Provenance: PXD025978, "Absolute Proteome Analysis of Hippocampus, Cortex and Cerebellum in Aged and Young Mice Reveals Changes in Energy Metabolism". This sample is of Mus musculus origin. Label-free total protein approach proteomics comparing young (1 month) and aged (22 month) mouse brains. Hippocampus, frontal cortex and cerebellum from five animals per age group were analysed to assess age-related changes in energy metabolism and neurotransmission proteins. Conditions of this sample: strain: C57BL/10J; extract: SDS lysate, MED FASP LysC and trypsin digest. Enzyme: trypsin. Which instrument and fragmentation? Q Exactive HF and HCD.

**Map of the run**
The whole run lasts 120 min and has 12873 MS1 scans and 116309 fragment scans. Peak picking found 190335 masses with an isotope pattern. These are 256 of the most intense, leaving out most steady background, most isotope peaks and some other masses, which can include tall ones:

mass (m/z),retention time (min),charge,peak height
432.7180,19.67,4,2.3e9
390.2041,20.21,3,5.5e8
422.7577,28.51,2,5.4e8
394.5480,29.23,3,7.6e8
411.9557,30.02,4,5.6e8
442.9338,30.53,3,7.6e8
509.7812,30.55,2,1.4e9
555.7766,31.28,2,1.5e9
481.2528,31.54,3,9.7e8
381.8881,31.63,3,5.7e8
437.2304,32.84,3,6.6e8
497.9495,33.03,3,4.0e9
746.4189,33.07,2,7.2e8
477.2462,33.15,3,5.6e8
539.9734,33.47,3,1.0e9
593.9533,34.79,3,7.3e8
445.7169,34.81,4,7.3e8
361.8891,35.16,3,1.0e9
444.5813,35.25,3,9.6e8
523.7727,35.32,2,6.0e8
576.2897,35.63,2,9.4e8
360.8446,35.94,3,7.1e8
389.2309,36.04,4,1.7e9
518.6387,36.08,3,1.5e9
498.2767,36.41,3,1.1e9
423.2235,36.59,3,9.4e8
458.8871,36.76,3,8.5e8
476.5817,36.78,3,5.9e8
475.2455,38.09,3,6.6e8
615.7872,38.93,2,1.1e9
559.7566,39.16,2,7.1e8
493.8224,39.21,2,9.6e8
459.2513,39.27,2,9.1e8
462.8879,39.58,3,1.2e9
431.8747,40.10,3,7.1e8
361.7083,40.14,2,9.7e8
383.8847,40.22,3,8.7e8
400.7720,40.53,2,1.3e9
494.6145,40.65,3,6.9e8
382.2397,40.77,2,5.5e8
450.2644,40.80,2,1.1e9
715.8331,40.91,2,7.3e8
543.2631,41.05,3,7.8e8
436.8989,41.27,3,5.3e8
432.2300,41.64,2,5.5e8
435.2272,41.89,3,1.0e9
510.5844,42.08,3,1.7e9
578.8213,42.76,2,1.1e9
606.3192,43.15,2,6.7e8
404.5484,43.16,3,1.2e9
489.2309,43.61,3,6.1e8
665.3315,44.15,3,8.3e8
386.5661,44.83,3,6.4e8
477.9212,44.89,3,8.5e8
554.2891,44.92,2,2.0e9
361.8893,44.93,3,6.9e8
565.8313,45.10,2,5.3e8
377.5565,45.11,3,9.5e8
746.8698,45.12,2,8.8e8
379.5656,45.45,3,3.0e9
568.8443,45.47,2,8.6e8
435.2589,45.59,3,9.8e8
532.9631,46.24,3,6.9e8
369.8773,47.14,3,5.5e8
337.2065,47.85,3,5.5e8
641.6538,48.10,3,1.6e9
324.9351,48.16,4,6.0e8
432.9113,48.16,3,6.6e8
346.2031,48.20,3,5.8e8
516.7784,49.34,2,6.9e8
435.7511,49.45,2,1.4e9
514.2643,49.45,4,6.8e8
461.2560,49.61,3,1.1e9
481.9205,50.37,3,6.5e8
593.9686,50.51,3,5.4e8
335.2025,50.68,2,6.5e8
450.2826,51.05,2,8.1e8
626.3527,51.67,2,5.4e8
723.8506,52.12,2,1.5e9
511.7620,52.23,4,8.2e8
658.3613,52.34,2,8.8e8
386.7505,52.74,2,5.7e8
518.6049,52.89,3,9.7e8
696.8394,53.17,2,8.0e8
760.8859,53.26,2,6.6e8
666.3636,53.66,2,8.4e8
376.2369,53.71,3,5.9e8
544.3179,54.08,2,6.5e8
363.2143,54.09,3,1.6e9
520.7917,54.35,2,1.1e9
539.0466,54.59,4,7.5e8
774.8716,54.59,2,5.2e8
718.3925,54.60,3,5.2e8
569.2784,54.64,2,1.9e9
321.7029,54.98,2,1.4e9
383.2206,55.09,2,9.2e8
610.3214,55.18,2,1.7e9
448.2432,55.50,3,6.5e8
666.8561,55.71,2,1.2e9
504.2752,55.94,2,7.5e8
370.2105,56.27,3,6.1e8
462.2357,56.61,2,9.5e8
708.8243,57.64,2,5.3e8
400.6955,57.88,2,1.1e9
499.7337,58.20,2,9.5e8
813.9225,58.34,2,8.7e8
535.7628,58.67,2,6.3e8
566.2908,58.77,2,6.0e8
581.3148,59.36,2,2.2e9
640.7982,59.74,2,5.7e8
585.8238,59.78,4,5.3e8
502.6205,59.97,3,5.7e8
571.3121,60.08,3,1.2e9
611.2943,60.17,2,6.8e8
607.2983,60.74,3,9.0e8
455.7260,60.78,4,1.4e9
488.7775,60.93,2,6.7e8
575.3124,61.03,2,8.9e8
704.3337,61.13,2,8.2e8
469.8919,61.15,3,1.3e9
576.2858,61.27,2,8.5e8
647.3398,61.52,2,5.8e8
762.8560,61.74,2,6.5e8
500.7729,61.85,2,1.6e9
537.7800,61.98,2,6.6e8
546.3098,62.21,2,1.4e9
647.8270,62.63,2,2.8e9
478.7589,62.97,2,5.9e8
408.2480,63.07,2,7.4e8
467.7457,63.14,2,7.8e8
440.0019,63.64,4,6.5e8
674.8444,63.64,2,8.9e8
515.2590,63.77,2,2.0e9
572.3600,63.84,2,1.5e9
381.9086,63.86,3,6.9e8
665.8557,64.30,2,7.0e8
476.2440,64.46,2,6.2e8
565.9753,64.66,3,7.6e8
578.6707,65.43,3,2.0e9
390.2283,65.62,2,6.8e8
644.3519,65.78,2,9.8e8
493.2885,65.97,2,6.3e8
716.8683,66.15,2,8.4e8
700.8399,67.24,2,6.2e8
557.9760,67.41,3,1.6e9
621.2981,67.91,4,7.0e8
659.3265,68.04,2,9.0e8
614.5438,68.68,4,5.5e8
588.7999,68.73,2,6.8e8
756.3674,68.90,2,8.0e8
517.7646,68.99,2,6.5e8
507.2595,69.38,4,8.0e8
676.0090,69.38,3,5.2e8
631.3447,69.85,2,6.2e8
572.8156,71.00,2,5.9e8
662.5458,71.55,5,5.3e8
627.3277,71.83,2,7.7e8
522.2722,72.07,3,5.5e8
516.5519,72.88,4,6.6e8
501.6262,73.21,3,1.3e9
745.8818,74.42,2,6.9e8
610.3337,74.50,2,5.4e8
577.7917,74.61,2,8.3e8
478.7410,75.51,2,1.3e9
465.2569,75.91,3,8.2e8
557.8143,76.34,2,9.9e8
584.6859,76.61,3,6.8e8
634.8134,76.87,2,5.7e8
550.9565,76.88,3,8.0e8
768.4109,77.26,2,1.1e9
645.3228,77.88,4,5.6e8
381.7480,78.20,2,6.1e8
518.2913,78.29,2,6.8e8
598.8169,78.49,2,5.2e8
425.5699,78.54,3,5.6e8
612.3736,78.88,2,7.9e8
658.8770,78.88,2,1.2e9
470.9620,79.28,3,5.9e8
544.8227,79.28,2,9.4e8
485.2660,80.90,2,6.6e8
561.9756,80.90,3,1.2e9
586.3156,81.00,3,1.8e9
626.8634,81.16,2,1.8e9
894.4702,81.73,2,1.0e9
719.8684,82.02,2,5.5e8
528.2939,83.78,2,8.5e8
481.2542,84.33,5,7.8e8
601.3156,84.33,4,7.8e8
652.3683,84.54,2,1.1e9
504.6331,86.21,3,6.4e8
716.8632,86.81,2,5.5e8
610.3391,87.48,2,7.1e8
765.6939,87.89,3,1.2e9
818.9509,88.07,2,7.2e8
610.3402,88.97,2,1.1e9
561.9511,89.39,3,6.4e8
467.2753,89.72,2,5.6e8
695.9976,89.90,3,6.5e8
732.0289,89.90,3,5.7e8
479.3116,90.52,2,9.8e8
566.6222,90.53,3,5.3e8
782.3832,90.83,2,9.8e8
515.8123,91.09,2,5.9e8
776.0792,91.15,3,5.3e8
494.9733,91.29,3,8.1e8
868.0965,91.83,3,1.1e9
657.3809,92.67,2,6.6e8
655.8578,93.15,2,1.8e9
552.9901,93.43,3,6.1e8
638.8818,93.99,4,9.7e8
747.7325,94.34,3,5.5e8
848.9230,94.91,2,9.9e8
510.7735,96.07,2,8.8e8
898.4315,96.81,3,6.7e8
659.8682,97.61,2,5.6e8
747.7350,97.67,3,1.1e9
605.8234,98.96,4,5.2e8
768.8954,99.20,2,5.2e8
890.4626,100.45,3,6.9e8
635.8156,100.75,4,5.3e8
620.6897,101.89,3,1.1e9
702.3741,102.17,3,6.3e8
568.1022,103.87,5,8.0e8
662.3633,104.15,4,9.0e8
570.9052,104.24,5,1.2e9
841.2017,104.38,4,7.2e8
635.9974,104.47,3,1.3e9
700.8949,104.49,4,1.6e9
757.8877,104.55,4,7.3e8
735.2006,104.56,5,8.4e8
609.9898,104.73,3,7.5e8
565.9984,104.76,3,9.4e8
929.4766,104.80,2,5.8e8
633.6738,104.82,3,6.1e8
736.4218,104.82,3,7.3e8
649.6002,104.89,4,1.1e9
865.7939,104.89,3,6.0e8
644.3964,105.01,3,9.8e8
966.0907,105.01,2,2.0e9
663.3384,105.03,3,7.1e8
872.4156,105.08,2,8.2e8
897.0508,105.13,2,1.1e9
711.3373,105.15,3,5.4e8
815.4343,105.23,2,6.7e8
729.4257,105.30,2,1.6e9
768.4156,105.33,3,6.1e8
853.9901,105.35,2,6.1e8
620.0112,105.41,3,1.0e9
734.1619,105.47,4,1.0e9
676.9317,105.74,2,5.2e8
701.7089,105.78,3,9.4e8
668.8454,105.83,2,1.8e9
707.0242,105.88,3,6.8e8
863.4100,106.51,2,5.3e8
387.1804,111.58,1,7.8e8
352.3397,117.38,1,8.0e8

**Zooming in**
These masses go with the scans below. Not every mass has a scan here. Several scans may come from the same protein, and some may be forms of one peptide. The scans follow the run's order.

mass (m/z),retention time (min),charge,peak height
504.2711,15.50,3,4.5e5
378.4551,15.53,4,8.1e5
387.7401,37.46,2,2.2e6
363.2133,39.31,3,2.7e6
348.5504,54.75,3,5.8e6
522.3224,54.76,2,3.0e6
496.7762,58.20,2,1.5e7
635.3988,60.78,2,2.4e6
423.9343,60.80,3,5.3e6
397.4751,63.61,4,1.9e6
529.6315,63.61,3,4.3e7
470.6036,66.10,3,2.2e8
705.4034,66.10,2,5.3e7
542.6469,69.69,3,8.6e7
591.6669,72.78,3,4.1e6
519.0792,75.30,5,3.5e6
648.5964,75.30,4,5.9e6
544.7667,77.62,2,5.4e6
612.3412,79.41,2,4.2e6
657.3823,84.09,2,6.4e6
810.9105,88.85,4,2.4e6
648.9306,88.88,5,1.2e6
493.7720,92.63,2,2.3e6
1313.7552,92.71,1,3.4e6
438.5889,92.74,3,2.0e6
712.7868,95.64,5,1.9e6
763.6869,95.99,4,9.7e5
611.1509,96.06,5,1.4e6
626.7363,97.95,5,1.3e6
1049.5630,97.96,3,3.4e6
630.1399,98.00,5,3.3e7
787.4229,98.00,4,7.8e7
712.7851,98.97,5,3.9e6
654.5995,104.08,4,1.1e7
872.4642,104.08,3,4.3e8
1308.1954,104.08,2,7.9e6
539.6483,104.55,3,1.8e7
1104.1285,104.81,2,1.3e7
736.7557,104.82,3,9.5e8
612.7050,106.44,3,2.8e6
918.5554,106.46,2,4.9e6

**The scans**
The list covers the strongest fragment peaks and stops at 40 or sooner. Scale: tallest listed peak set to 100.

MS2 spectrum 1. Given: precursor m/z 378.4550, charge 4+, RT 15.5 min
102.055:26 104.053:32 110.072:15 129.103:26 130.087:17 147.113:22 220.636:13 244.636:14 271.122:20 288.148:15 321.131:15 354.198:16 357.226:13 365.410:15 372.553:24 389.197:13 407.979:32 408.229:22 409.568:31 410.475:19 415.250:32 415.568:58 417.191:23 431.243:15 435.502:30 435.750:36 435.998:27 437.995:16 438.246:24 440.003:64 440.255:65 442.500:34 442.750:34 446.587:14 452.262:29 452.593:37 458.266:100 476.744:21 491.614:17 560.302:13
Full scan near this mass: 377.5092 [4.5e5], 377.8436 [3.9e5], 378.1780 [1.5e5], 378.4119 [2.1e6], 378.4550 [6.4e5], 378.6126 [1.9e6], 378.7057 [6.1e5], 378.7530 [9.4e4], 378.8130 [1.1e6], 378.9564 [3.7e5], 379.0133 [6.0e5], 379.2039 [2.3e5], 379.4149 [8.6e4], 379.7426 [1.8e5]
Plausible peptides:
1. IRTSTPTGHGASPTK: probable
Fragment matches: 458.266 [b4], 440.255 [b4-H2O], 129.103 [y1-H2O], 147.113 [y1], 476.744 [y10 2+], 130.087 [y1-NH3], 110.072 [Imm-H], 560.302 [y6], 220.636 [b4-H2O 2+]

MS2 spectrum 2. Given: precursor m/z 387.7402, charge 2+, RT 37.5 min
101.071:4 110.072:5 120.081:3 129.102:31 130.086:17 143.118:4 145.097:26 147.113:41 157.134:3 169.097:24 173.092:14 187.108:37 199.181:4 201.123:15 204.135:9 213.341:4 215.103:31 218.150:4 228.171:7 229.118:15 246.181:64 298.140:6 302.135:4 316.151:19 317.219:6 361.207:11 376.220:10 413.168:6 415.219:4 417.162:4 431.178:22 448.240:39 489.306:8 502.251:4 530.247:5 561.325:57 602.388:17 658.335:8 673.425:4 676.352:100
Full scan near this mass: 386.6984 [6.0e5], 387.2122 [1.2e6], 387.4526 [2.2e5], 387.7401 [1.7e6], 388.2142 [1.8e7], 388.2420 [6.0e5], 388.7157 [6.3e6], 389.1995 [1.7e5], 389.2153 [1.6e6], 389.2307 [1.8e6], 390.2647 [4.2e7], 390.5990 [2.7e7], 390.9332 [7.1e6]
Plausible peptides:
1. TALLSAAK: confident
Fragment matches: 147.113 [y1], 129.102 [y1-H2O], 145.097 [a2], 602.388 [y6], 130.086 [y1-NH3], 201.123 [y2-NH3], 173.092 [b2], 376.220 [y4], 489.306 [y5], 218.150 [y2], 673.425 [y7]

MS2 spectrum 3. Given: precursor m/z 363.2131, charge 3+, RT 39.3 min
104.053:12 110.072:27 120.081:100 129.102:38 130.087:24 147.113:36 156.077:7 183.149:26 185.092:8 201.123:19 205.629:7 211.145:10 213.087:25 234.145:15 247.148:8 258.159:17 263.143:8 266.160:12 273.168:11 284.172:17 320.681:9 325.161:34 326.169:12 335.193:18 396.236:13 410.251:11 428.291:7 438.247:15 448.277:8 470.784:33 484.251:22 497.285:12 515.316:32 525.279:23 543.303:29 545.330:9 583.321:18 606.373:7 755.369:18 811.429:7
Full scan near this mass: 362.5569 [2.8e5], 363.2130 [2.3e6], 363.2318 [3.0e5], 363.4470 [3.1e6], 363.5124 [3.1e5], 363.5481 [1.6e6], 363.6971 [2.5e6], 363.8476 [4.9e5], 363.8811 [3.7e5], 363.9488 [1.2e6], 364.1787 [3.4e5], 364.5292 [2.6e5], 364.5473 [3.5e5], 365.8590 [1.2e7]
Plausible peptides:
1. FPRAAPLTSK: confident
Fragment matches: 120.081 [Imm-F], 129.102 [y1-H2O], 147.113 [y1], 470.784 [y9 2+], 543.303 [b5], 130.087 [y1-NH3], 335.193 [y3], 234.145 [y2], 396.236 [int. PRAA], 273.168 [y5 2+], 545.330 [y5], 320.681 [b6 2+], 448.277 [y4], 606.373 [int. PRAAPL]
Likely interfering peptide: EGRLSPDIVAEHK [z=4] - 284.172 [y2], 484.251 [y4], 583.321 [y5], 755.369 [b7], 811.429 [y7]

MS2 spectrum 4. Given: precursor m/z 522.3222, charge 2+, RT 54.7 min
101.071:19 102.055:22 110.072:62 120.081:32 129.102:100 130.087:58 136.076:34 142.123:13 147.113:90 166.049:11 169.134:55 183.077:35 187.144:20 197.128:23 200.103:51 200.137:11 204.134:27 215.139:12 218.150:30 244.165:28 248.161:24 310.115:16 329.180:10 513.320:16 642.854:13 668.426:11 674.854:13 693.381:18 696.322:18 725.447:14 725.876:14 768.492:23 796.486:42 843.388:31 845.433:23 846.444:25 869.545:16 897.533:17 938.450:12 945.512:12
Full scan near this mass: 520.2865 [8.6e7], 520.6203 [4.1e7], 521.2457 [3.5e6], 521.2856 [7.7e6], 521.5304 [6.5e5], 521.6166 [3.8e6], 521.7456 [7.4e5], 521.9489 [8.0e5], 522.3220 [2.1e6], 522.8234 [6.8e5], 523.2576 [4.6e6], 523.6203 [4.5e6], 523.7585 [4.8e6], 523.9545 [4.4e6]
Plausible peptides:
1. WRIIVGATK: confident
Fragment matches: 129.102 [y1-H2O], 147.113 [y1], 130.087 [y1-NH3], 796.486 [b7], 248.161 [y2], 768.492 [a7], 897.533 [b8], 513.320 [precursor-H2O 2+], 725.447 [b6], 668.426 [b5], 329.180 [int. VGAT]

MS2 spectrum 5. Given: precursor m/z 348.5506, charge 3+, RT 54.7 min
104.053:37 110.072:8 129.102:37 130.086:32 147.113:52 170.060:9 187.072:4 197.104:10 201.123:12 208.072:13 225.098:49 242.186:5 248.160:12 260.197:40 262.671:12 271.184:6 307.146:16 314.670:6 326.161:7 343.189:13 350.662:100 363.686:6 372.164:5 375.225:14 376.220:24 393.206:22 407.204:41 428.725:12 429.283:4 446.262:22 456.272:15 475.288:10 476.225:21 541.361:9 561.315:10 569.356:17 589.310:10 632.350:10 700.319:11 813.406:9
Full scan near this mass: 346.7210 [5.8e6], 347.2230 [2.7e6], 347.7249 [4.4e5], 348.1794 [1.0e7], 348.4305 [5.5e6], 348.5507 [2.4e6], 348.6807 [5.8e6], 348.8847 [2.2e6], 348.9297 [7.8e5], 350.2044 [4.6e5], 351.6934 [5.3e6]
Plausible peptides:
1. WRIIVGATK: confident
Fragment matches: 147.113 [y1], 129.102 [y1-H2O], 130.086 [y1-NH3], 376.220 [y4], 569.356 [b4], 456.272 [b3], 343.189 [b2], 248.160 [y2], 475.288 [y5], 541.361 [a4], 326.161 [b2-NH3], 429.283 [y8 2+]
Likely interfering peptide: SHFGRDLMADLK [z=4] - 225.098 [b2], 260.197 [y2], 372.164 [b3], 375.225 [y3], 446.262 [y4], 700.319 [b6], 813.406 [b7]

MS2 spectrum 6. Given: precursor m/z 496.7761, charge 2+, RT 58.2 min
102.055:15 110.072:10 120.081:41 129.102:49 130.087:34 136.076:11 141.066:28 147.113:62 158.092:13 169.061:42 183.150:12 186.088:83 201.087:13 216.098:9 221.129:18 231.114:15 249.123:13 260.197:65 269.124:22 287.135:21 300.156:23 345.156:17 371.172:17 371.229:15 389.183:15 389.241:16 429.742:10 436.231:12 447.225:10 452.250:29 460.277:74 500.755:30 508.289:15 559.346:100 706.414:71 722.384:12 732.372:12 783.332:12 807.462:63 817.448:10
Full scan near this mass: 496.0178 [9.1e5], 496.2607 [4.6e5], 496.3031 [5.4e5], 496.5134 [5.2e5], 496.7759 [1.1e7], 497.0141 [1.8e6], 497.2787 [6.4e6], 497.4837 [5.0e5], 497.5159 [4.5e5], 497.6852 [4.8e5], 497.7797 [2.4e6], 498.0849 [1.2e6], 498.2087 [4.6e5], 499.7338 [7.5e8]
Plausible peptides:
1. ANTFVAELK: confident
Fragment matches: 559.346 [y5], 186.088 [b2], 460.277 [y4], 706.414 [y6], 260.197 [y2], 807.462 [y7], 147.113 [y1], 129.102 [y1-H2O], 169.061 [b2-NH3], 120.081 [Imm-F], 130.087 [y1-NH3], 452.250 [y8-H2O 2+], 300.156 [int. VAE], 269.124 [b3-H2O], 287.135 [b3], 221.129 [int. TF-CO], 389.241 [y3], 371.229 [y3-H2O], 102.055 [Imm-E], 231.114 [int. TF-H2O], 201.087 [int. AE], 158.092 [a2], 249.123 [int. TF], 447.225 [int. FVAE], 216.098 [int. NT]

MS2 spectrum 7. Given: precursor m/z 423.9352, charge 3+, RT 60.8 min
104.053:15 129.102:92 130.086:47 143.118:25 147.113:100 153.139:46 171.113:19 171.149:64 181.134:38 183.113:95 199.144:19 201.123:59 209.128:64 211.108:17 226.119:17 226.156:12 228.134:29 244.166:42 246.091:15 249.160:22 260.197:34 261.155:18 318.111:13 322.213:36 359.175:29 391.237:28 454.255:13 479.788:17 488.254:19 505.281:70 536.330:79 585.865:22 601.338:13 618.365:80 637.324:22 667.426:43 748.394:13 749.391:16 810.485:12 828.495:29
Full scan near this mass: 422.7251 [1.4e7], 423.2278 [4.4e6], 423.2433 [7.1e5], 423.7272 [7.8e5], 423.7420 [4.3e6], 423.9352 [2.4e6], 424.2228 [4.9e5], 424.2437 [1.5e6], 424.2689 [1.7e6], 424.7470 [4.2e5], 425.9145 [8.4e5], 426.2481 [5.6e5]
Plausible peptides:
1. VVISIRGTLSPK: probable
Fragment matches: 147.113 [y1], 129.102 [y1-H2O], 536.330 [y10 2+], 171.149 [a2], 130.086 [y1-NH3], 244.166 [y2], 181.134 [b2-H2O], 585.865 [y11 2+], 199.144 [b2], 479.788 [y9 2+], 226.156 [y2-H2O]

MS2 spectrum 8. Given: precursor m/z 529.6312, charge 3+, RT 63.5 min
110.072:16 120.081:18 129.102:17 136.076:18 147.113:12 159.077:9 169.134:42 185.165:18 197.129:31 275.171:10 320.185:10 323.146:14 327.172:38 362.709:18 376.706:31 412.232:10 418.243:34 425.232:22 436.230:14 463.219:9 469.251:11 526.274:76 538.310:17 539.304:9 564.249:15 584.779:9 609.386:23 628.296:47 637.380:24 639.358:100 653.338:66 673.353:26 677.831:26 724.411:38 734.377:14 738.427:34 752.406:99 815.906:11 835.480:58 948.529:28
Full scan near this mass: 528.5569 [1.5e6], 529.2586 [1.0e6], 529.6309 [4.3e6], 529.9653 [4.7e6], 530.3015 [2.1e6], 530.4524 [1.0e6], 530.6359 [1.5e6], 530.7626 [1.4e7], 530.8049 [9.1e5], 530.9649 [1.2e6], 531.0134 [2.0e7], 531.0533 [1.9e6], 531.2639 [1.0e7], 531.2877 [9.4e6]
Plausible peptides:
1. DPARVNVPVIGGHAGK: confident
Fragment matches: 639.358 [y7], 752.406 [b7], 526.274 [y6], 653.338 [b6], 835.480 [y9], 169.134 [int. VP-CO], 724.411 [a7], 327.172 [b6 2+], 418.243 [y9 2+], 738.427 [y8], 376.706 [b7 2+], 197.129 [int. VP], 948.529 [b9], 637.380 [int. PARVNV], 425.232 [b8 2+], 538.310 [int. PARVN], 129.102 [y1-H2O], 110.072 [Imm-H], 323.146 [int. GGHA], 147.113 [y1], 469.251 [y5], 275.171 [y3], 412.232 [y4], 320.185 [y7 2+]

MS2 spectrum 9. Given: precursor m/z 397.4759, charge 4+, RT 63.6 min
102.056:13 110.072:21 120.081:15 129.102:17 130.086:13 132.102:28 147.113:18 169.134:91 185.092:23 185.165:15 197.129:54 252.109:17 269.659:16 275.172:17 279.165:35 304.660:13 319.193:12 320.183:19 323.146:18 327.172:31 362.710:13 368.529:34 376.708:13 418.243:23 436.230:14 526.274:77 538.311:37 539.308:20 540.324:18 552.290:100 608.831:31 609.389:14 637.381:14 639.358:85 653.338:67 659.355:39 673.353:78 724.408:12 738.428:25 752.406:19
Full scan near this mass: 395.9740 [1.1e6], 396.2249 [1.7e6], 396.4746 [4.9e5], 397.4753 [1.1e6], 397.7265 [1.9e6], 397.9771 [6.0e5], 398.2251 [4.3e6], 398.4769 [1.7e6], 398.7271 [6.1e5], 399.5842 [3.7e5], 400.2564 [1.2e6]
Same neutral mass as scan 8, at another charge and at about the same time. The peaks in common include scan 8's b7 2+, y1, y3, y6, y7, y7 2+, y8 and y9 2+.
Plausible peptides:
1. DPARVNVPVIGGHAGK: probable
Fragment matches: 639.358 [y7], 526.274 [y6], 653.338 [b6], 538.311 [int. PARVN], 279.165 [y9 3+], 327.172 [b6 2+], 738.428 [y8], 418.243 [y9 2+], 185.092 [a2], 110.072 [Imm-H], 752.406 [b7], 320.183 [y7 2+], 147.113 [y1], 323.146 [int. GGHA], 275.172 [y3], 252.109 [int. GGH], 129.102 [y1-H2O], 637.381 [int. PARVNV], 130.086 [y1-NH3], 376.708 [b7 2+], 724.408 [a7]

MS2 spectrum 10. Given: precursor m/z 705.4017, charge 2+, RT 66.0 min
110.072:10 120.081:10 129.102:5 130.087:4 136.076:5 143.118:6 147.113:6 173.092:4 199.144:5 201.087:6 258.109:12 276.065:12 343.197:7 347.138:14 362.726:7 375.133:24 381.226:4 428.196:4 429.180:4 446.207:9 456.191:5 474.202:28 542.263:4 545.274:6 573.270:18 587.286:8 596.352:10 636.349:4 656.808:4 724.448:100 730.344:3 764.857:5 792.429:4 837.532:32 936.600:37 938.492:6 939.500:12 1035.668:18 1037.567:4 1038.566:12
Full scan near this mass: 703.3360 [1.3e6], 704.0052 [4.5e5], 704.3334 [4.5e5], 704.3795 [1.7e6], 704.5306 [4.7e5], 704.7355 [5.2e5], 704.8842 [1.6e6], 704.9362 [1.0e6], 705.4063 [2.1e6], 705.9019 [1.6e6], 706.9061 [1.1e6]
Plausible peptides:
1. GCDVVVIPAGVPRK: probable
Fragment matches: 724.448 [y7], 936.600 [y9], 837.532 [y8], 474.202 [b5], 375.133 [b4], 1035.668 [y10], 573.270 [b6], 347.138 [a4], 276.065 [b3], 446.207 [a5], 362.726 [y7 2+], 147.113 [y1], 545.274 [a6], 129.102 [y1-H2O], 456.191 [b5-H2O], 199.144 [int. VV], 130.087 [y1-NH3]

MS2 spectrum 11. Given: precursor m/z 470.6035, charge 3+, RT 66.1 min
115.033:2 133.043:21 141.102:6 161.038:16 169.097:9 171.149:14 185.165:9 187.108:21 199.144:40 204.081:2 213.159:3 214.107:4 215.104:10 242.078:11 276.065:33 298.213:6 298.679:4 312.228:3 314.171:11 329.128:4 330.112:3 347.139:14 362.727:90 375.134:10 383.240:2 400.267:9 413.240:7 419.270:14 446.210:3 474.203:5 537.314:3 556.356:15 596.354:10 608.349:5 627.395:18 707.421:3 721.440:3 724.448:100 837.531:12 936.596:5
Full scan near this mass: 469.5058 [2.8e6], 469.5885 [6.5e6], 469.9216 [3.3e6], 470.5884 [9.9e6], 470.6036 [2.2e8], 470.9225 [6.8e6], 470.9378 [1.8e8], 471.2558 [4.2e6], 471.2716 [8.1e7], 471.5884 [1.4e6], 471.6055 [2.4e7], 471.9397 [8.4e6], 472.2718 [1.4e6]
The same neutral mass as scan 10, at another charge and at about the same time. Shared peaks include that scan's b3, b4, b5, y7, y7 2+, y8 and y9.
Plausible peptides:
1. GCDVVVIPAGVPRK: confident
Fragment matches: 724.448 [y7], 362.727 [y7 2+], 199.144 [int. VV], 276.065 [b3], 133.043 [a2], 187.108 [int. DV-CO], 627.395 [y6], 161.038 [b2], 556.356 [y5], 171.149 [int. VV-CO], 419.270 [y8 2+], 347.139 [a4], 837.531 [y8], 314.171 [int. DVV], 375.134 [b4], 215.104 [int. DV], 185.165 [int. VI-CO], 400.267 [y3], 169.097 [int. PA], 413.240 [int. DVVV], 141.102 [int. PA-CO], 298.213 [int. VVV], 474.203 [b5], 936.596 [y9], 312.228 [int. VVI], 213.159 [int. VI], 446.210 [a5], 707.421 [y7-NH3], 383.240 [y3-NH3]

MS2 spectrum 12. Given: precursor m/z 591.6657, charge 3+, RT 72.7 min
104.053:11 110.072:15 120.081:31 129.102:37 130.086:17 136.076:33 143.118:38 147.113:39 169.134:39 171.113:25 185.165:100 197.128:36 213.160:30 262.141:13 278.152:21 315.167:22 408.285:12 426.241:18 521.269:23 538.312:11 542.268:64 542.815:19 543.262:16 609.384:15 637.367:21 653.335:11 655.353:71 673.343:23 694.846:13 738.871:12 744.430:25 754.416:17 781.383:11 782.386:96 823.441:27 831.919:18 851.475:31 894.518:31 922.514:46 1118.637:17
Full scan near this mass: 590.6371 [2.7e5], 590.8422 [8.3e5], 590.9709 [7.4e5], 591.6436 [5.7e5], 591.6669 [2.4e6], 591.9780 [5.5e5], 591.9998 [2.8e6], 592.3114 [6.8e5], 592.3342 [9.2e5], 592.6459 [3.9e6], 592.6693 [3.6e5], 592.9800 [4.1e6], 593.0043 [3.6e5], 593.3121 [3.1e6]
Plausible peptides:
1. GLDPARVNVPVIGGH[+15.9949]AGK: unlikely
Fragment matches: 655.353 [y7], 542.268 [y6], 922.514 [b9], 147.113 [y1], 143.118 [a2], 129.102 [y1-H2O], 894.518 [a9], 851.475 [y9], 823.441 [b8], 744.430 [y15 2+], 171.113 [b2], 426.241 [y9 2+], 754.416 [y8], 130.086 [y1-NH3], 1118.637 [b11], 110.072 [Imm-H], 538.312 [int. PARVN]

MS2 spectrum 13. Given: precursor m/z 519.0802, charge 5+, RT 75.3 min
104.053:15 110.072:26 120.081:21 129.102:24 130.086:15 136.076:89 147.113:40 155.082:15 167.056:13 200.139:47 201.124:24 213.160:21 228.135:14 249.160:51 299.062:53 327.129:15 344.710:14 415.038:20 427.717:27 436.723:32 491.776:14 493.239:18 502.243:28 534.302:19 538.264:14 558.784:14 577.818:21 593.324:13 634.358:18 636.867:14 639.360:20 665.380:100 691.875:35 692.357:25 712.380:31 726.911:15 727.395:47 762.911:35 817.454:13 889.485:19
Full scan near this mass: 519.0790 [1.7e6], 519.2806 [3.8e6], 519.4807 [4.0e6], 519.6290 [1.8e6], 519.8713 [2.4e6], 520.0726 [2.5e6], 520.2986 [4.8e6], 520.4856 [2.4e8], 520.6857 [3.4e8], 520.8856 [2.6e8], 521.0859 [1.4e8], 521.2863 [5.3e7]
Plausible peptides:
1. LYDIAHTPGVAADLSHIETRANVK: probable
Fragment matches: 136.076 [Imm-Y], 249.160 [a2], 727.395 [y13 2+], 147.113 [y1], 691.875 [y12 2+], 762.911 [y14 2+], 110.072 [Imm-H], 201.124 [int. LS], 129.102 [y1-H2O], 577.818 [y10 2+], 534.302 [y9 2+], 889.485 [y17 2+], 634.358 [y11 2+], 130.086 [y1-NH3], 155.082 [int. PG], 228.135 [int. GVA], 344.710 [y6 2+], 593.324 [y17 3+], 817.454 [y7]

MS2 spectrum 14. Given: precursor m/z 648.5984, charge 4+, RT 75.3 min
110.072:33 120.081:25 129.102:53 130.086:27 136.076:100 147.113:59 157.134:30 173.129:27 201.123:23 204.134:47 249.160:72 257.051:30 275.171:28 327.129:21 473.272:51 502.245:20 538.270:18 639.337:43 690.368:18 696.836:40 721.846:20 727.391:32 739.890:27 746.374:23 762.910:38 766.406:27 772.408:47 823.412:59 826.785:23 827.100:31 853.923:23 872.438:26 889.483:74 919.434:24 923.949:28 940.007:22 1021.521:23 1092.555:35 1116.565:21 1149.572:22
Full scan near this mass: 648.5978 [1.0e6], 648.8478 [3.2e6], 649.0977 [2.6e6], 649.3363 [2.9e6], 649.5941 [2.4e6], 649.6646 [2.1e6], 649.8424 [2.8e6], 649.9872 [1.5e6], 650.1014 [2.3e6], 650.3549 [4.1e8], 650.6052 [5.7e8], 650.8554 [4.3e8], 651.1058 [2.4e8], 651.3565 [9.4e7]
Same neutral mass as scan 13, at another charge and at about the same time. Recurring here: that scan's y1, y13 2+, y14 2+ and y17 2+.
Plausible peptides:
1. LYDIAHTPGVAADLSHIETRANVK: probable
Fragment matches: 136.076 [Imm-Y], 889.483 [y17 2+], 249.160 [a2], 147.113 [y1], 129.102 [y1-H2O], 772.408 [y22 3+], 762.910 [y14 2+], 110.072 [Imm-H], 727.391 [y13 2+], 130.086 [y1-NH3], 940.007 [y18 2+], 1116.565 [b21 2+]

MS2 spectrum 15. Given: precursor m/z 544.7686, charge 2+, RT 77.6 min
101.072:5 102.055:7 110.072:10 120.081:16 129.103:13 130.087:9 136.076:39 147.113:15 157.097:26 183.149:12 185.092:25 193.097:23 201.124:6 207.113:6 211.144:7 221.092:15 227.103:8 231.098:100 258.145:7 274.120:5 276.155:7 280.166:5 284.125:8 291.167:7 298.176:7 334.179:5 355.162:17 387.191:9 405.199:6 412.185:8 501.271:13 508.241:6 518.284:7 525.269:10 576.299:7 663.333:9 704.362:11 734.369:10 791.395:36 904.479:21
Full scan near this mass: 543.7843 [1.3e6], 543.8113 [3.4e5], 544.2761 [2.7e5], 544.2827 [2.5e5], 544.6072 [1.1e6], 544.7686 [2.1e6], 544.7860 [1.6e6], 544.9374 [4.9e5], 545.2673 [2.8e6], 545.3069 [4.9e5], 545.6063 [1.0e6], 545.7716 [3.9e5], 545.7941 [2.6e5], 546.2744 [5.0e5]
Plausible peptides:
1. TPDADKANEK: unlikely
2. GYLGPEQLPD: unlikely
Different peptides fit this precursor.
Fragment matches (first sequence): 147.113 [y1], 129.103 [y1-H2O], 704.362 [y6], 130.087 [y1-NH3], 276.155 [y2], 258.145 [y2-H2O], 102.055 [Imm-E]

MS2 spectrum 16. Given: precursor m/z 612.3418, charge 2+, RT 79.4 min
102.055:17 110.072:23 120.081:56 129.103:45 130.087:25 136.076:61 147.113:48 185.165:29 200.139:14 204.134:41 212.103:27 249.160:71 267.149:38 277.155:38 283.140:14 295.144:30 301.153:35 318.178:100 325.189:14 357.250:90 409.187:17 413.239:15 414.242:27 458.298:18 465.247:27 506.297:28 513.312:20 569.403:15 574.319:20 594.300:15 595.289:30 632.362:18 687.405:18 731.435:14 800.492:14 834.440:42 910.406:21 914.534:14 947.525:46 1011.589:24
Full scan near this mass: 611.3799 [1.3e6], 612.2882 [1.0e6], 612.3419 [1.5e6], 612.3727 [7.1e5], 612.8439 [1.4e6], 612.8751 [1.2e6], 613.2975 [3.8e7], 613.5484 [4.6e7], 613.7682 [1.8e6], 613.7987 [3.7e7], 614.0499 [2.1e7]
Plausible peptides:
1. LYLCVSSPTIK: confident
Fragment matches: 249.160 [a2], 136.076 [Imm-Y], 147.113 [y1], 947.525 [y9], 129.103 [y1-H2O], 834.440 [y8], 277.155 [b2], 130.087 [y1-NH3], 632.362 [y6], 458.298 [y4], 731.435 [y7]
Likely interfering peptide: IVPNILLEQGK [z=2] - 204.134 [y2], 574.319 [y5], 687.405 [y6], 800.492 [y7], 914.534 [y8], 1011.589 [y9]

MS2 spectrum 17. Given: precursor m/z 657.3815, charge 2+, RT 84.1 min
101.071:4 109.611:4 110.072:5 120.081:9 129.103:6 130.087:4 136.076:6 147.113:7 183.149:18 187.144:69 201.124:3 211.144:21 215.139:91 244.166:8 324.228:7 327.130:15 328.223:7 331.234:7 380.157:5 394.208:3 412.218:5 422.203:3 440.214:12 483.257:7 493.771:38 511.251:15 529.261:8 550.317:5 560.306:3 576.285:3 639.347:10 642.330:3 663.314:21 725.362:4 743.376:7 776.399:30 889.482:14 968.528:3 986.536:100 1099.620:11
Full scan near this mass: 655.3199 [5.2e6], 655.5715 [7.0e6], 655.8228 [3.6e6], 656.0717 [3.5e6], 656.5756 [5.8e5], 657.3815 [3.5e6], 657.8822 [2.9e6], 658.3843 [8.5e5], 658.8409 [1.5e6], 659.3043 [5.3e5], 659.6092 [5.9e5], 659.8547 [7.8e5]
Plausible peptides:
1. TIIPLISQCTPK: confident
Fragment matches: 986.536 [y9], 215.139 [b2], 187.144 [a2], 493.771 [y9 2+], 776.399 [y7], 211.144 [int. IP], 663.314 [y6], 183.149 [int. IP-CO], 889.482 [y8], 1099.620 [y10], 244.166 [y2], 147.113 [y1], 324.228 [int. IIP], 328.223 [b3], 129.103 [y1-H2O], 550.317 [y10 2+], 101.071 [Imm-Q], 130.087 [y1-NH3], 201.124 [int. IS], 576.285 [y5], 642.330 [int. PLISQC], 968.528 [y9-H2O]

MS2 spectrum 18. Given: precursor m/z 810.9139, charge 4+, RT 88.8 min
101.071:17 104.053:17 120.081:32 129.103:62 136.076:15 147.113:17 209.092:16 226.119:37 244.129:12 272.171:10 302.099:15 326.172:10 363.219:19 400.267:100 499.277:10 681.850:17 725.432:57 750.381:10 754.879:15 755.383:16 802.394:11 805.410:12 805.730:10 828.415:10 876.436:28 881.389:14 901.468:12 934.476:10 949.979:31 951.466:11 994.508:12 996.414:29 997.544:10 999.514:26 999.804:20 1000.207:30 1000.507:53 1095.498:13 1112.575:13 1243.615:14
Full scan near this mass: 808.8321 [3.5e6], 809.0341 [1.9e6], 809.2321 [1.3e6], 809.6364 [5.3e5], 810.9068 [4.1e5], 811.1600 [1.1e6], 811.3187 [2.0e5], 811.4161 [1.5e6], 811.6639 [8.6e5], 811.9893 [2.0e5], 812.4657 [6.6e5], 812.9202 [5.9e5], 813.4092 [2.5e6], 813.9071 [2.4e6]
Plausible peptides:
1. DKPVQIRPWNLSDSDFVMDGSQPLDPRK: probable
Fragment matches: 400.267 [y3], 129.103 [y1-H2O], 725.432 [y6], 226.119 [b2-H2O], 120.081 [Imm-F], 949.979 [b16 2+], 876.436 [b15 2+], 999.514 [b17 2+], 363.219 [y6 2+], 104.053 [Imm-M], 101.071 [Imm-Q], 147.113 [y1], 1243.615 [y11], 1112.575 [y10], 244.129 [b2], 326.172 [int. PLD], 997.544 [y9], 499.277 [y9 2+]

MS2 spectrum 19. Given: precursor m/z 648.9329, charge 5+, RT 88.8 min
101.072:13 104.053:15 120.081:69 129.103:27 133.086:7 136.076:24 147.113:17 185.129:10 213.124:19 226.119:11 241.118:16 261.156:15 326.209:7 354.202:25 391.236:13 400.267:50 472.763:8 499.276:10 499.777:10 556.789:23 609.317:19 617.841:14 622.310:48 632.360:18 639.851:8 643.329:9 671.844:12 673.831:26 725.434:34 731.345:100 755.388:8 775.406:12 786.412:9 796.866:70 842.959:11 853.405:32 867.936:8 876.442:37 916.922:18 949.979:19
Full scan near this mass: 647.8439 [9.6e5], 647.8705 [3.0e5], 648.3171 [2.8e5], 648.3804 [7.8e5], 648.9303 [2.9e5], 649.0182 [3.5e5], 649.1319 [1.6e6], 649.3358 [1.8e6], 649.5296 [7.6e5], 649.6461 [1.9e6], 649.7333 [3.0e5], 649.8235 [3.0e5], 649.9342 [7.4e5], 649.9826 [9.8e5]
The same neutral mass as scan 18, in a different charge state and at about the same time. The peaks in common include that scan's b15 2+, b16 2+, y1, y3, y6 and y9 2+.
Plausible peptides:
1. DKPVQIRPWNLSDSDFVMDGSQPLDPRK: probable
Fragment matches: 120.081 [Imm-F], 400.267 [y3], 622.310 [y11 2+], 876.442 [b15 2+], 725.434 [y6], 129.103 [y1-H2O], 556.789 [y10 2+], 949.979 [b16 2+], 147.113 [y1], 104.053 [Imm-M], 617.841 [b10 2+], 101.072 [Imm-Q], 775.406 [b13 2+], 671.844 [y12 2+], 226.119 [b2-H2O], 499.777 [y9 2+ iso1], 499.276 [y9 2+], 867.936 [b15-NH3 2+]

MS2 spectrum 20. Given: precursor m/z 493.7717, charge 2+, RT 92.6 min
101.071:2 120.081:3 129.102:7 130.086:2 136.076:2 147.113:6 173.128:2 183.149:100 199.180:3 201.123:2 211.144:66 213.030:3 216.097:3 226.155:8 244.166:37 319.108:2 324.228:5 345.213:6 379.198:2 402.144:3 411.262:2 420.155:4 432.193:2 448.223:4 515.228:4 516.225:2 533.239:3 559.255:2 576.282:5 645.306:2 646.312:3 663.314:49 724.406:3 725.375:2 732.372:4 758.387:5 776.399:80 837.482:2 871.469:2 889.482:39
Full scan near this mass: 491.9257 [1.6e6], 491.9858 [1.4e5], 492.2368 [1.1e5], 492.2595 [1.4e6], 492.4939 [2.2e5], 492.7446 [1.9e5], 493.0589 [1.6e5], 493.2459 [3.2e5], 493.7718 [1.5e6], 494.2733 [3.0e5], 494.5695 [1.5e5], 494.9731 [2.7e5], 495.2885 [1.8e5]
Against scan 17, this peptide measures about 327.22 Da lighter. Recurring here: that scan's y1, y2, y5, y6, y7 and y8.
Plausible peptides:
1. PLISQCTPK: confident
Fragment matches: 183.149 [a2], 776.399 [y7], 211.144 [b2], 663.314 [y6], 889.482 [y8], 244.166 [y2], 226.155 [y2-H2O], 129.102 [y1-H2O], 147.113 [y1], 345.213 [y3], 758.387 [y7-H2O], 324.228 [b3], 576.282 [y5], 448.223 [y4], 420.155 [int. SQCT], 216.097 [int. SQ], 319.108 [int. SQC], 101.071 [Imm-Q], 130.086 [y1-NH3], 871.469 [y8-H2O], 173.128 [int. IS-CO], 432.193 [int. ISQC], 645.306 [y6-H2O], 411.262 [b4], 201.123 [int. IS], 559.255 [y5-NH3]

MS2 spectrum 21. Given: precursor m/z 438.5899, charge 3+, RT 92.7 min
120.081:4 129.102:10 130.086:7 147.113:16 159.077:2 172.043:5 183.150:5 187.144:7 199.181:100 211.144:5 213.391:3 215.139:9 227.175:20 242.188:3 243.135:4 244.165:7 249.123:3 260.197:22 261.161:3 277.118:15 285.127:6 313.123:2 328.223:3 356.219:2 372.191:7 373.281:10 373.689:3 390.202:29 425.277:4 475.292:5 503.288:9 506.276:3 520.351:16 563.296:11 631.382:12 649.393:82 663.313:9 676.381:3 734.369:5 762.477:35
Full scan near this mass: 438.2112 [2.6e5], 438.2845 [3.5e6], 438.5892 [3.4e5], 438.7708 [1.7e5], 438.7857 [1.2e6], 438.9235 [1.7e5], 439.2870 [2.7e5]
The same neutral mass as scan 17, in a different charge state, but 9 min later. Recurring here: scan 17's b2, b3, y1, y2 and y6.
Plausible peptides:
1. TIIPLISQCTPK: confident
Fragment matches: 147.113 [y1], 520.351 [b5-H2O], 129.102 [y1-H2O], 663.313 [y6], 215.139 [b2], 244.165 [y2], 187.144 [a2], 130.086 [y1-NH3], 425.277 [b4], 328.223 [b3]

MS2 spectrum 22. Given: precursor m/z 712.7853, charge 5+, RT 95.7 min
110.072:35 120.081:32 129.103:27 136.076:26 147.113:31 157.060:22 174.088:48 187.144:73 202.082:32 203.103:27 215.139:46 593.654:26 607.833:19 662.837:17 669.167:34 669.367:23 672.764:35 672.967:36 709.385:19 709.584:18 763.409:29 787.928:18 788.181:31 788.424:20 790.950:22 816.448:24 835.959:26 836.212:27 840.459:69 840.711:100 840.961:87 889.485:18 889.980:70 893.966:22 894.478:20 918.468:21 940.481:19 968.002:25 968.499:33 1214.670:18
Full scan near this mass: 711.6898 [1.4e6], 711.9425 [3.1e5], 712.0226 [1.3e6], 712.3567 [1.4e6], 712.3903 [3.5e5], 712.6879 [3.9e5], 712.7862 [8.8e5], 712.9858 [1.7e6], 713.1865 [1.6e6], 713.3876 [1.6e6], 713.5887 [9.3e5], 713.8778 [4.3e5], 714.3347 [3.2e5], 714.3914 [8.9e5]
Plausible peptides:
1. NSPLVSRLTLYDIAHTPGVAADLSHIETRAN[+0.9840]VK: possible
Fragment matches: 840.961 [b15 2+], 889.980 [y17 2+], 174.088 [a2], 110.072 [Imm-H], 202.082 [b2], 147.113 [y1], 763.409 [y14 2+], 129.103 [y1-H2O], 136.076 [Imm-Y], 593.654 [y17 3+], 940.481 [y18 2+], 709.385 [precursor-NH3 5+], 709.584 [precursor-NH3 5+ iso1]

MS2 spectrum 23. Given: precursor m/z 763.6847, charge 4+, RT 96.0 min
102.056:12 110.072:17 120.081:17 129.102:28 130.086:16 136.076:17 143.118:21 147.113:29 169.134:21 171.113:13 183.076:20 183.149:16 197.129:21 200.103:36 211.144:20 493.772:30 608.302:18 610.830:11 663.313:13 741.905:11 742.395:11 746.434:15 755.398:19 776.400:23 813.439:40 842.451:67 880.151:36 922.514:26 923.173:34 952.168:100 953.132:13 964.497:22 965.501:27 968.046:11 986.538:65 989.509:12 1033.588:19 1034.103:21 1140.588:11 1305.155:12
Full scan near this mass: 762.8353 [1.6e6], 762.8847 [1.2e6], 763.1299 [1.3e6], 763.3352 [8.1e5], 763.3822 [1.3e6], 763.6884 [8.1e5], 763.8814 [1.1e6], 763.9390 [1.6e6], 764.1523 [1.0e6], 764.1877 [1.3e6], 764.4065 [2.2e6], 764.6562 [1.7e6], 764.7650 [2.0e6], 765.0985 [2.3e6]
Against scan 17, this peptide measures about 1737.96 Da heavier. Shared peaks include scan 17's y1, y6, y7, y9 and y9 2+.
Plausible peptides:
1. GLDPARVNVPVIGGHAGKTIIPLISQCTPK: possible
Fragment matches: 986.538 [y9], 493.772 [y9 2+], 147.113 [y1], 129.102 [y1-H2O], 922.514 [b9], 776.400 [y7], 143.118 [a2], 1033.588 [b21 2+], 110.072 [Imm-H], 130.086 [y1-NH3], 171.113 [b2], 663.313 [y6], 968.046 [b20-H2O 2+], 741.905 [b15 2+]

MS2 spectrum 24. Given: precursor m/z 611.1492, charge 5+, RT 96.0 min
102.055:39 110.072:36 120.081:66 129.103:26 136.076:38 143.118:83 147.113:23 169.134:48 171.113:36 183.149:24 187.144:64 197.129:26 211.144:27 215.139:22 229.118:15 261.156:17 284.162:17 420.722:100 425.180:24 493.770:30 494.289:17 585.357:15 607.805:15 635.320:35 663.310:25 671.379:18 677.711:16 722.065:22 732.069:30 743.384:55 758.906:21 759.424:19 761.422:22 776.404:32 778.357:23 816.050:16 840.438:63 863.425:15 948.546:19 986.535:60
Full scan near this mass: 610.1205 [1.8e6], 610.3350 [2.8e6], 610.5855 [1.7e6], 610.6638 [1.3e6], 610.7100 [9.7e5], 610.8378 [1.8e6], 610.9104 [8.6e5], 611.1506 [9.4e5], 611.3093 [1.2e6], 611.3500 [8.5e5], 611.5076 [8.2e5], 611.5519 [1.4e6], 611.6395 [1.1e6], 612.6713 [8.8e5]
Relative to scan 17, this peptide measures about 1737.96 Da heavier. The peaks in common include scan 17's y1, y6, y7, y9 and y9 2+.
Plausible peptides:
1. GLDPARVNVPVIGGHAGKTIIPLISQCTPK: possible
Fragment matches: 143.118 [a2], 986.535 [y9], 110.072 [Imm-H], 171.113 [b2], 776.404 [y7], 493.770 [y9 2+], 129.103 [y1-H2O], 663.310 [y6], 147.113 [y1]

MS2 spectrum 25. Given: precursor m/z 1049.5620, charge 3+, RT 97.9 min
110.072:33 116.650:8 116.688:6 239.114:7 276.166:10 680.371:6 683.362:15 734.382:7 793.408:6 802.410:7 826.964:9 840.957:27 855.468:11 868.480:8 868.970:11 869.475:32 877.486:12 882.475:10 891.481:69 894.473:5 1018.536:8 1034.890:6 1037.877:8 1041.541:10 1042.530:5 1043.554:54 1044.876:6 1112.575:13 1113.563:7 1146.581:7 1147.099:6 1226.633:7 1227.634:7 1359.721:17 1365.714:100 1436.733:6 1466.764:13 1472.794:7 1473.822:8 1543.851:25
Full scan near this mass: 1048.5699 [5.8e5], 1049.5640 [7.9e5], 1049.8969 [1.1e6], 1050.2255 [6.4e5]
Plausible peptides:
1. NSPLVSRLTLYDIAHTPGVAADLSHIETR: probable
Fragment matches: 1365.714 [y13], 891.481 [b16 2+], 1043.554 [precursor-H2O 3+], 110.072 [Imm-H], 840.957 [b15 2+], 1543.851 [b14], 1359.721 [b12], 683.362 [y13 2+], 1112.575 [y10], 1466.764 [y14], 855.468 [y7], 276.166 [y2], 882.475 [b16-H2O 2+], 1041.541 [y9], 1472.794 [b13], 802.410 [y15 2+], 1146.581 [b22 2+], 239.114 [int. HT], 793.408 [y15-H2O 2+], 680.371 [b12 2+], 894.473 [y17 2+]

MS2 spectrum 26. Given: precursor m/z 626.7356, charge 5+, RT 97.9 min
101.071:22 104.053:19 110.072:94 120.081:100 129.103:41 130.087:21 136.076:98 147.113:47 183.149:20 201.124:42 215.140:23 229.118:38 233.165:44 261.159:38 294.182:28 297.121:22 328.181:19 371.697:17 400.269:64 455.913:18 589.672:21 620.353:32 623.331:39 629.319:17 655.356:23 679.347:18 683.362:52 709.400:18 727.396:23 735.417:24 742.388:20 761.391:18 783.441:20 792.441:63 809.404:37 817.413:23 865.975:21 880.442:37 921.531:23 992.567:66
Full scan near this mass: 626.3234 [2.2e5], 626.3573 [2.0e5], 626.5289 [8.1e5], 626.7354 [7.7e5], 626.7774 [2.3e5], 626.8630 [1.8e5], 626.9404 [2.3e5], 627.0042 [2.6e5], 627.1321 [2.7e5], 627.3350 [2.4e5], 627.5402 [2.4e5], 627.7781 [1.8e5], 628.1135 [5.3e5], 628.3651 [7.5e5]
Plausible peptides:
1. N[-17.0265]SPLVSRLTLYDIAHTPGVAADLSHIETR: unlikely
Fragment matches: 136.076 [Imm-Y], 110.072 [Imm-H], 683.362 [y13 2+], 623.331 [precursor-NH3 5+], 655.356 [y5], 742.388 [y6], 328.181 [y5 2+], 455.913 [y13 3+], 371.697 [y6 2+]

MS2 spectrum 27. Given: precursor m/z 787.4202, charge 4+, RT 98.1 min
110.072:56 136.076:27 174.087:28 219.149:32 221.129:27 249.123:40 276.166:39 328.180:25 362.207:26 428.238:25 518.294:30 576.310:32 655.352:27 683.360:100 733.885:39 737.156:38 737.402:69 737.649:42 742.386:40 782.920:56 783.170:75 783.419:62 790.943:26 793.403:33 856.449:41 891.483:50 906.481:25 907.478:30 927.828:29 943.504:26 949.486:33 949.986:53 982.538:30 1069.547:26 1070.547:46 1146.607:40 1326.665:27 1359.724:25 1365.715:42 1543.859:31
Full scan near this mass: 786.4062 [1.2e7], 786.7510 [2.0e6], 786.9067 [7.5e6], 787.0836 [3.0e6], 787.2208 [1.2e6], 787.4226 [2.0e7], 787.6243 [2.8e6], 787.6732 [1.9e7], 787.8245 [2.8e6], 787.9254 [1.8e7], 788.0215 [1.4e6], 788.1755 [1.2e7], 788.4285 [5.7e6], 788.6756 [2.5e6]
Same neutral mass as scan 25, in a different charge state and at about the same time. Shared peaks include scan 25's b12, b14, b16 2+, y2, y13 and y13 2+.
Plausible peptides:
1. NSPLVSRLTLYDIAHTPGVAADLSHIETR: probable
Fragment matches: 683.360 [y13 2+], 783.170 [precursor-NH3 4+], 737.402 [b7-NH3], 783.419 [precursor-NH3 4+ iso1], 110.072 [Imm-H], 782.920 [precursor-H2O 4+], 891.483 [b16 2+], 1365.715 [y13], 1146.607 [b22 2+], 742.386 [y6], 733.885 [y14 2+], 276.166 [y2], 737.156 [y27 4+], 793.403 [y15-H2O 2+], 1543.859 [b14], 518.294 [y4], 982.538 [y27 3+], 174.087 [a2], 136.076 [Imm-Y], 655.352 [y5], 428.238 [y7 2+], 328.180 [y5 2+], 1359.724 [b12]

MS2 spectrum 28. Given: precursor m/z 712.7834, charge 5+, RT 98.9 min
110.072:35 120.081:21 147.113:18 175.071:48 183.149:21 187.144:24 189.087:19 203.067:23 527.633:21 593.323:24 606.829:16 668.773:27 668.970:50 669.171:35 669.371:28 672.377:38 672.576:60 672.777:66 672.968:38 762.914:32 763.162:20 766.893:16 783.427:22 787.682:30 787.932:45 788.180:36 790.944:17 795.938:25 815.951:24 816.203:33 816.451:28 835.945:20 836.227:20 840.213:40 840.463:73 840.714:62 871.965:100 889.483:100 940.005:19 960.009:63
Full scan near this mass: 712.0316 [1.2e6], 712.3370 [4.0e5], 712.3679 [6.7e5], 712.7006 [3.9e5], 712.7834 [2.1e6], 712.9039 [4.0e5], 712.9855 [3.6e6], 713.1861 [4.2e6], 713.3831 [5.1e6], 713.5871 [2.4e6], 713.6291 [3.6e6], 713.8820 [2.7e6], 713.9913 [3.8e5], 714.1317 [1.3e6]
Compared with scan 13, this peptide measures about 968.52 Da heavier. The peaks in common include that scan's y1, y14 2+, y17 2+ and y17 3+.
Plausible peptides:
1. N[+0.9840]SPLVSRLTLYDIAHTPGVAADLSHIETRANVK: possible
Fragment matches: 889.483 [y17 2+], 672.777 [y31 5+ iso2], 960.009 [b18-H2O 2+], 672.576 [y31 5+ iso1], 175.071 [a2], 672.377 [y31 5+], 110.072 [Imm-H], 762.914 [y14 2+], 593.323 [y17 3+], 203.067 [b2], 940.005 [y18 2+], 147.113 [y1]

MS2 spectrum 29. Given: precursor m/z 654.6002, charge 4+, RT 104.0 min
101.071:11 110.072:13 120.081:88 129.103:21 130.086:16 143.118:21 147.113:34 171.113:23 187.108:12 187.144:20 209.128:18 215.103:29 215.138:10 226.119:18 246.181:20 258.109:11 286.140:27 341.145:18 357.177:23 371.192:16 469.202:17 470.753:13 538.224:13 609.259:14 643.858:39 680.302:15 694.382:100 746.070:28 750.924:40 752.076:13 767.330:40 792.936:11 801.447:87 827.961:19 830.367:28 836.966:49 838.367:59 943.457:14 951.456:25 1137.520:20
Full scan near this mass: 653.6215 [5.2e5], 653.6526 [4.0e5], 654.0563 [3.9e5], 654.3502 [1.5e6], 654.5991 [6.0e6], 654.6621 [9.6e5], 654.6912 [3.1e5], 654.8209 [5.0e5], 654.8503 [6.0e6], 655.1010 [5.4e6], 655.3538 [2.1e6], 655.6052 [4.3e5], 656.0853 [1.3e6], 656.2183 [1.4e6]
Plausible peptides:
1. VDFPQDQLATLTGRIQEAGTEVVK: probable
Fragment matches: 694.382 [y13 2+], 120.081 [Imm-F], 801.447 [y15 2+], 836.966 [y16 2+], 750.924 [y14 2+], 643.858 [y12 2+], 147.113 [y1], 215.103 [b2], 830.367 [b7], 357.177 [int. DQL], 129.103 [y1-H2O], 187.144 [int. TL-CO], 246.181 [y2], 827.961 [y16-H2O 2+], 341.145 [int. PQD], 226.119 [int. PQ], 469.202 [int. PQDQ], 371.192 [int. IQE], 130.086 [y1-NH3], 943.457 [b8], 752.076 [y21 3+], 187.108 [a2], 792.936 [y15-NH3 2+], 258.109 [int. QE], 101.071 [Imm-Q], 215.138 [int. TL]

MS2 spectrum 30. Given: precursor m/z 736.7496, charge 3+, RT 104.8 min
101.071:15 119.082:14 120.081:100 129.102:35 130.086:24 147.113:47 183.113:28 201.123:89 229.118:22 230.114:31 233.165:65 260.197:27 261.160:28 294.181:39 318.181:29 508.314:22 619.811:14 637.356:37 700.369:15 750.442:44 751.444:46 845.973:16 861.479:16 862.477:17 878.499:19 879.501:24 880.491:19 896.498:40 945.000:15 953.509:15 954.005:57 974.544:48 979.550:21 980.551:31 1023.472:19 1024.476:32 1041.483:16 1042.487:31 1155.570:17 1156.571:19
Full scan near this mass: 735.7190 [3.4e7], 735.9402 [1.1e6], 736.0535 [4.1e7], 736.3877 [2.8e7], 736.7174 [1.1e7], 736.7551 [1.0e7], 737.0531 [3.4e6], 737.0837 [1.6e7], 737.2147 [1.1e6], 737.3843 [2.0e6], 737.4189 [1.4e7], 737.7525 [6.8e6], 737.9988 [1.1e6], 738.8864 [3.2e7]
Plausible peptides:
1. IFGVTTLDIVRAN[+0.9840]TFVAELK: likely
Fragment matches: 120.081 [Imm-F], 233.165 [a2], 974.544 [y18 2+], 147.113 [y1], 896.498 [y16 2+], 129.102 [y1-H2O], 318.181 [b3], 261.160 [b2], 260.197 [y2], 130.086 [y1-NH3], 845.973 [y15 2+]

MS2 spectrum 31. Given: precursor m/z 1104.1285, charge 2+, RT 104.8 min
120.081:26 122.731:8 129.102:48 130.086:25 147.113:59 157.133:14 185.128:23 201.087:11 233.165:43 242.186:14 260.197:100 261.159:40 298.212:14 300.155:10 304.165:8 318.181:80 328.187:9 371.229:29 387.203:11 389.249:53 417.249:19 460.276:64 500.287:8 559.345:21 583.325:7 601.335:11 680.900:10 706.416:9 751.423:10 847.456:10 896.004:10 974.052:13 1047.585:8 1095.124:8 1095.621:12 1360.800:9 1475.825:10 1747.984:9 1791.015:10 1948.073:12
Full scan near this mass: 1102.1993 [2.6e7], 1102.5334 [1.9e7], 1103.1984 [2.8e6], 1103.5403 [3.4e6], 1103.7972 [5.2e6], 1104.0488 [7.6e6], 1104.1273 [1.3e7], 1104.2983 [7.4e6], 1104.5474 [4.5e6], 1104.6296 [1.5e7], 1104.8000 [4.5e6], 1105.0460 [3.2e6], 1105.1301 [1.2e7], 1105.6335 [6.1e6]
Against scan 6, this peptide measures about 1214.70 Da heavier. Recurring here: that scan's y1, y2, y4, y5 and y6.
Plausible peptides:
1. IFGVTTLDIVRANTFVAELK: confident
Fragment matches: 260.197 [y2], 318.181 [b3], 460.276 [y4], 147.113 [y1], 129.102 [y1-H2O], 233.165 [a2], 261.159 [b2], 371.229 [y3-H2O], 120.081 [Imm-F], 130.086 [y1-NH3], 559.345 [y5], 417.249 [b4], 242.186 [y2-H2O], 974.052 [y18 2+], 1095.621 [precursor-NH3 2+], 201.087 [int. AE], 601.335 [b6-H2O], 896.004 [y16 2+], 1791.015 [y16], 751.423 [b14 2+], 300.155 [int. VAE], 1475.825 [y13], 847.456 [b8], 680.900 [y12 2+], 706.416 [y6], 1360.800 [y12], 1747.984 [b16], 328.187 [int. DIV], 1047.585 [y19 2+], 304.165 [int. FGV], 500.287 [b5-H2O], 1095.124 [precursor-H2O 2+]

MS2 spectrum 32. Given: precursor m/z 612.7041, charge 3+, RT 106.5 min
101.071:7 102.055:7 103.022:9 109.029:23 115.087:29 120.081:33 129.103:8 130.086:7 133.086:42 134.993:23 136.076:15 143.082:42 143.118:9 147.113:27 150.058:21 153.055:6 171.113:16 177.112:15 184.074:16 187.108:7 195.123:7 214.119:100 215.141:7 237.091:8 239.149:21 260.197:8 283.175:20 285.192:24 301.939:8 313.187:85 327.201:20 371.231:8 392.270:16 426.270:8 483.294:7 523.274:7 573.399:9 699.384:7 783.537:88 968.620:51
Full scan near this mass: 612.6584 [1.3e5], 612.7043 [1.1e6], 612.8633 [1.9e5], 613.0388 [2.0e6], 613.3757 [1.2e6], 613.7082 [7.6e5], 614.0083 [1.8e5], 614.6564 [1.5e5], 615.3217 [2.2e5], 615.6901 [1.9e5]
Plausible peptides:
1. [+43.0058]-VAVLGASGGIGQPLSLLLK: probable
Fragment matches: 214.119 [b2], 783.537 [y7], 313.187 [b3], 968.620 [y9], 143.082 [b1], 115.087 [a1], 147.113 [y1], 285.192 [a3], 171.113 [int. AV], 392.270 [y7 2+], 143.118 [int. AV-CO], 573.399 [y5], 260.197 [y2], 129.103 [y1-H2O], 426.270 [b4], 101.071 [Imm-Q], 483.294 [b5], 130.086 [y1-NH3]

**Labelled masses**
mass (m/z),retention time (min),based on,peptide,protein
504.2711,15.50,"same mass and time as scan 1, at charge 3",IRTSTPTGHGASPTK,Dagla
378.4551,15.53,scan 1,IRTSTPTGHGASPTK,Dagla
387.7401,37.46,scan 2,TALLSAAK,Dagla
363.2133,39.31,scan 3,FPRAAPLTSK,Cpeb3
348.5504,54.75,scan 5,WRIIVGATK,Dagla
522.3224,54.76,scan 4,WRIIVGATK,Dagla
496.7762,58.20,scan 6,ANTFVAELK,Mdh2
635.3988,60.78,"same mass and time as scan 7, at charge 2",VVISIRGTLSPK,Dagla
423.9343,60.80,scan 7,VVISIRGTLSPK,Dagla
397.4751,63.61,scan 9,DPARVNVPVIGGHAGK,Mdh2
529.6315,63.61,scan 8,DPARVNVPVIGGHAGK,Mdh2
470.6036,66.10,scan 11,GCDVVVIPAGVPRK,Mdh2
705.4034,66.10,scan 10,GCDVVVIPAGVPRK,Mdh2
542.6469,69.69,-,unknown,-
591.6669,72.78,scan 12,GLDPARVNVPVIGGH[+15.9949]AGK (only a guess),"Mdh2, if the peptide is right"
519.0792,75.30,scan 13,LYDIAHTPGVAADLSHIETRANVK,Mdh2
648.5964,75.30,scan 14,LYDIAHTPGVAADLSHIETRANVK,Mdh2
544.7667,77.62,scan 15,TPDADKANEK (only a guess),-
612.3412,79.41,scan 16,LYLCVSSPTIK,Cpeb3 (or a close relative)
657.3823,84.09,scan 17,TIIPLISQCTPK,Mdh2
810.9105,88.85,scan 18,DKPVQIRPWNLSDSDFVMDGSQPLDPRK,Cpeb3 (or a close relative)
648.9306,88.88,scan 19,DKPVQIRPWNLSDSDFVMDGSQPLDPRK,Cpeb3 (or a close relative)
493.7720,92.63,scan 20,PLISQCTPK,Mdh2
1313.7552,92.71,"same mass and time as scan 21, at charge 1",TIIPLISQCTPK,Mdh2
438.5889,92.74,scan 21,TIIPLISQCTPK,Mdh2
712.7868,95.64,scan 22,NSPLVSRLTLYDIAHTPGVAADLSHIETRAN[+0.9840]VK (only a guess),"Mdh2, if the peptide is right"
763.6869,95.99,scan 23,GLDPARVNVPVIGGHAGKTIIPLISQCTPK (uncertain),"Mdh2, if the peptide is right"
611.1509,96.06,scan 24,GLDPARVNVPVIGGHAGKTIIPLISQCTPK (uncertain),"Mdh2, if the peptide is right"
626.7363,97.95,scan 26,N[-17.0265]SPLVSRLTLYDIAHTPGVAADLSHIETR (only a guess),"Mdh2, if the peptide is right"
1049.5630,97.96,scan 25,NSPLVSRLTLYDIAHTPGVAADLSHIETR,Mdh2
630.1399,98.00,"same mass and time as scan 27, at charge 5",NSPLVSRLTLYDIAHTPGVAADLSHIETR,Mdh2
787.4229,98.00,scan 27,NSPLVSRLTLYDIAHTPGVAADLSHIETR,Mdh2
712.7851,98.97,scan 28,N[+0.9840]SPLVSRLTLYDIAHTPGVAADLSHIETRANVK (uncertain),"Mdh2, if the peptide is right"
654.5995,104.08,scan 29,VDFPQDQLATLTGRIQEAGTEVVK,Mdh2
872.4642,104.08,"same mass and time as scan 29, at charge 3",VDFPQDQLATLTGRIQEAGTEVVK,Mdh2
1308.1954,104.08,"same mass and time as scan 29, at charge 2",VDFPQDQLATLTGRIQEAGTEVVK,Mdh2
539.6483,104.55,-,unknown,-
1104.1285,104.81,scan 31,IFGVTTLDIVRANTFVAELK,Mdh2
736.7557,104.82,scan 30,IFGVTTLDIVRAN[+0.9840]TFVAELK (uncertain),"Mdh2, if the peptide is right"
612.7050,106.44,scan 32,[+43.0058]-VAVLGASGGIGQPLSLLLK,Mdh2
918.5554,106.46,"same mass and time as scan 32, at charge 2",[+43.0058]-VAVLGASGGIGQPLSLLLK,Mdh2

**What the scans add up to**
- Scans 1, 2, 4, 5 and 7: 4 peptides of Diacylglycerol lipase-alpha (Dagla, Q6WQJ1). These scans cover residues 393-404, 553-561, 672-679 and 1021-1035 of its 1044 residues.
- Scans 3, 16, 18 and 19: 3 peptides of Cytoplasmic polyadenylation element-binding protein 3 (Cpeb3, Q7TN99). These scans cover residues 307-316 and 529-567 of its 716 residues. 2 of the peptides could also come from a close relative.
- Scans 6, 8, 9, 10, 11, 13, 14, 17, 20, 21, 25, 27, 29, 31 and 32: 10 peptides of Malate dehydrogenase, mitochondrial (Mdh2, P08249). These scans cover residues 27-78, 92-105, 166-185 and 188-239 of its 338 residues. Scans 12, 22, 23, 24, 26, 28 and 30 may belong here too.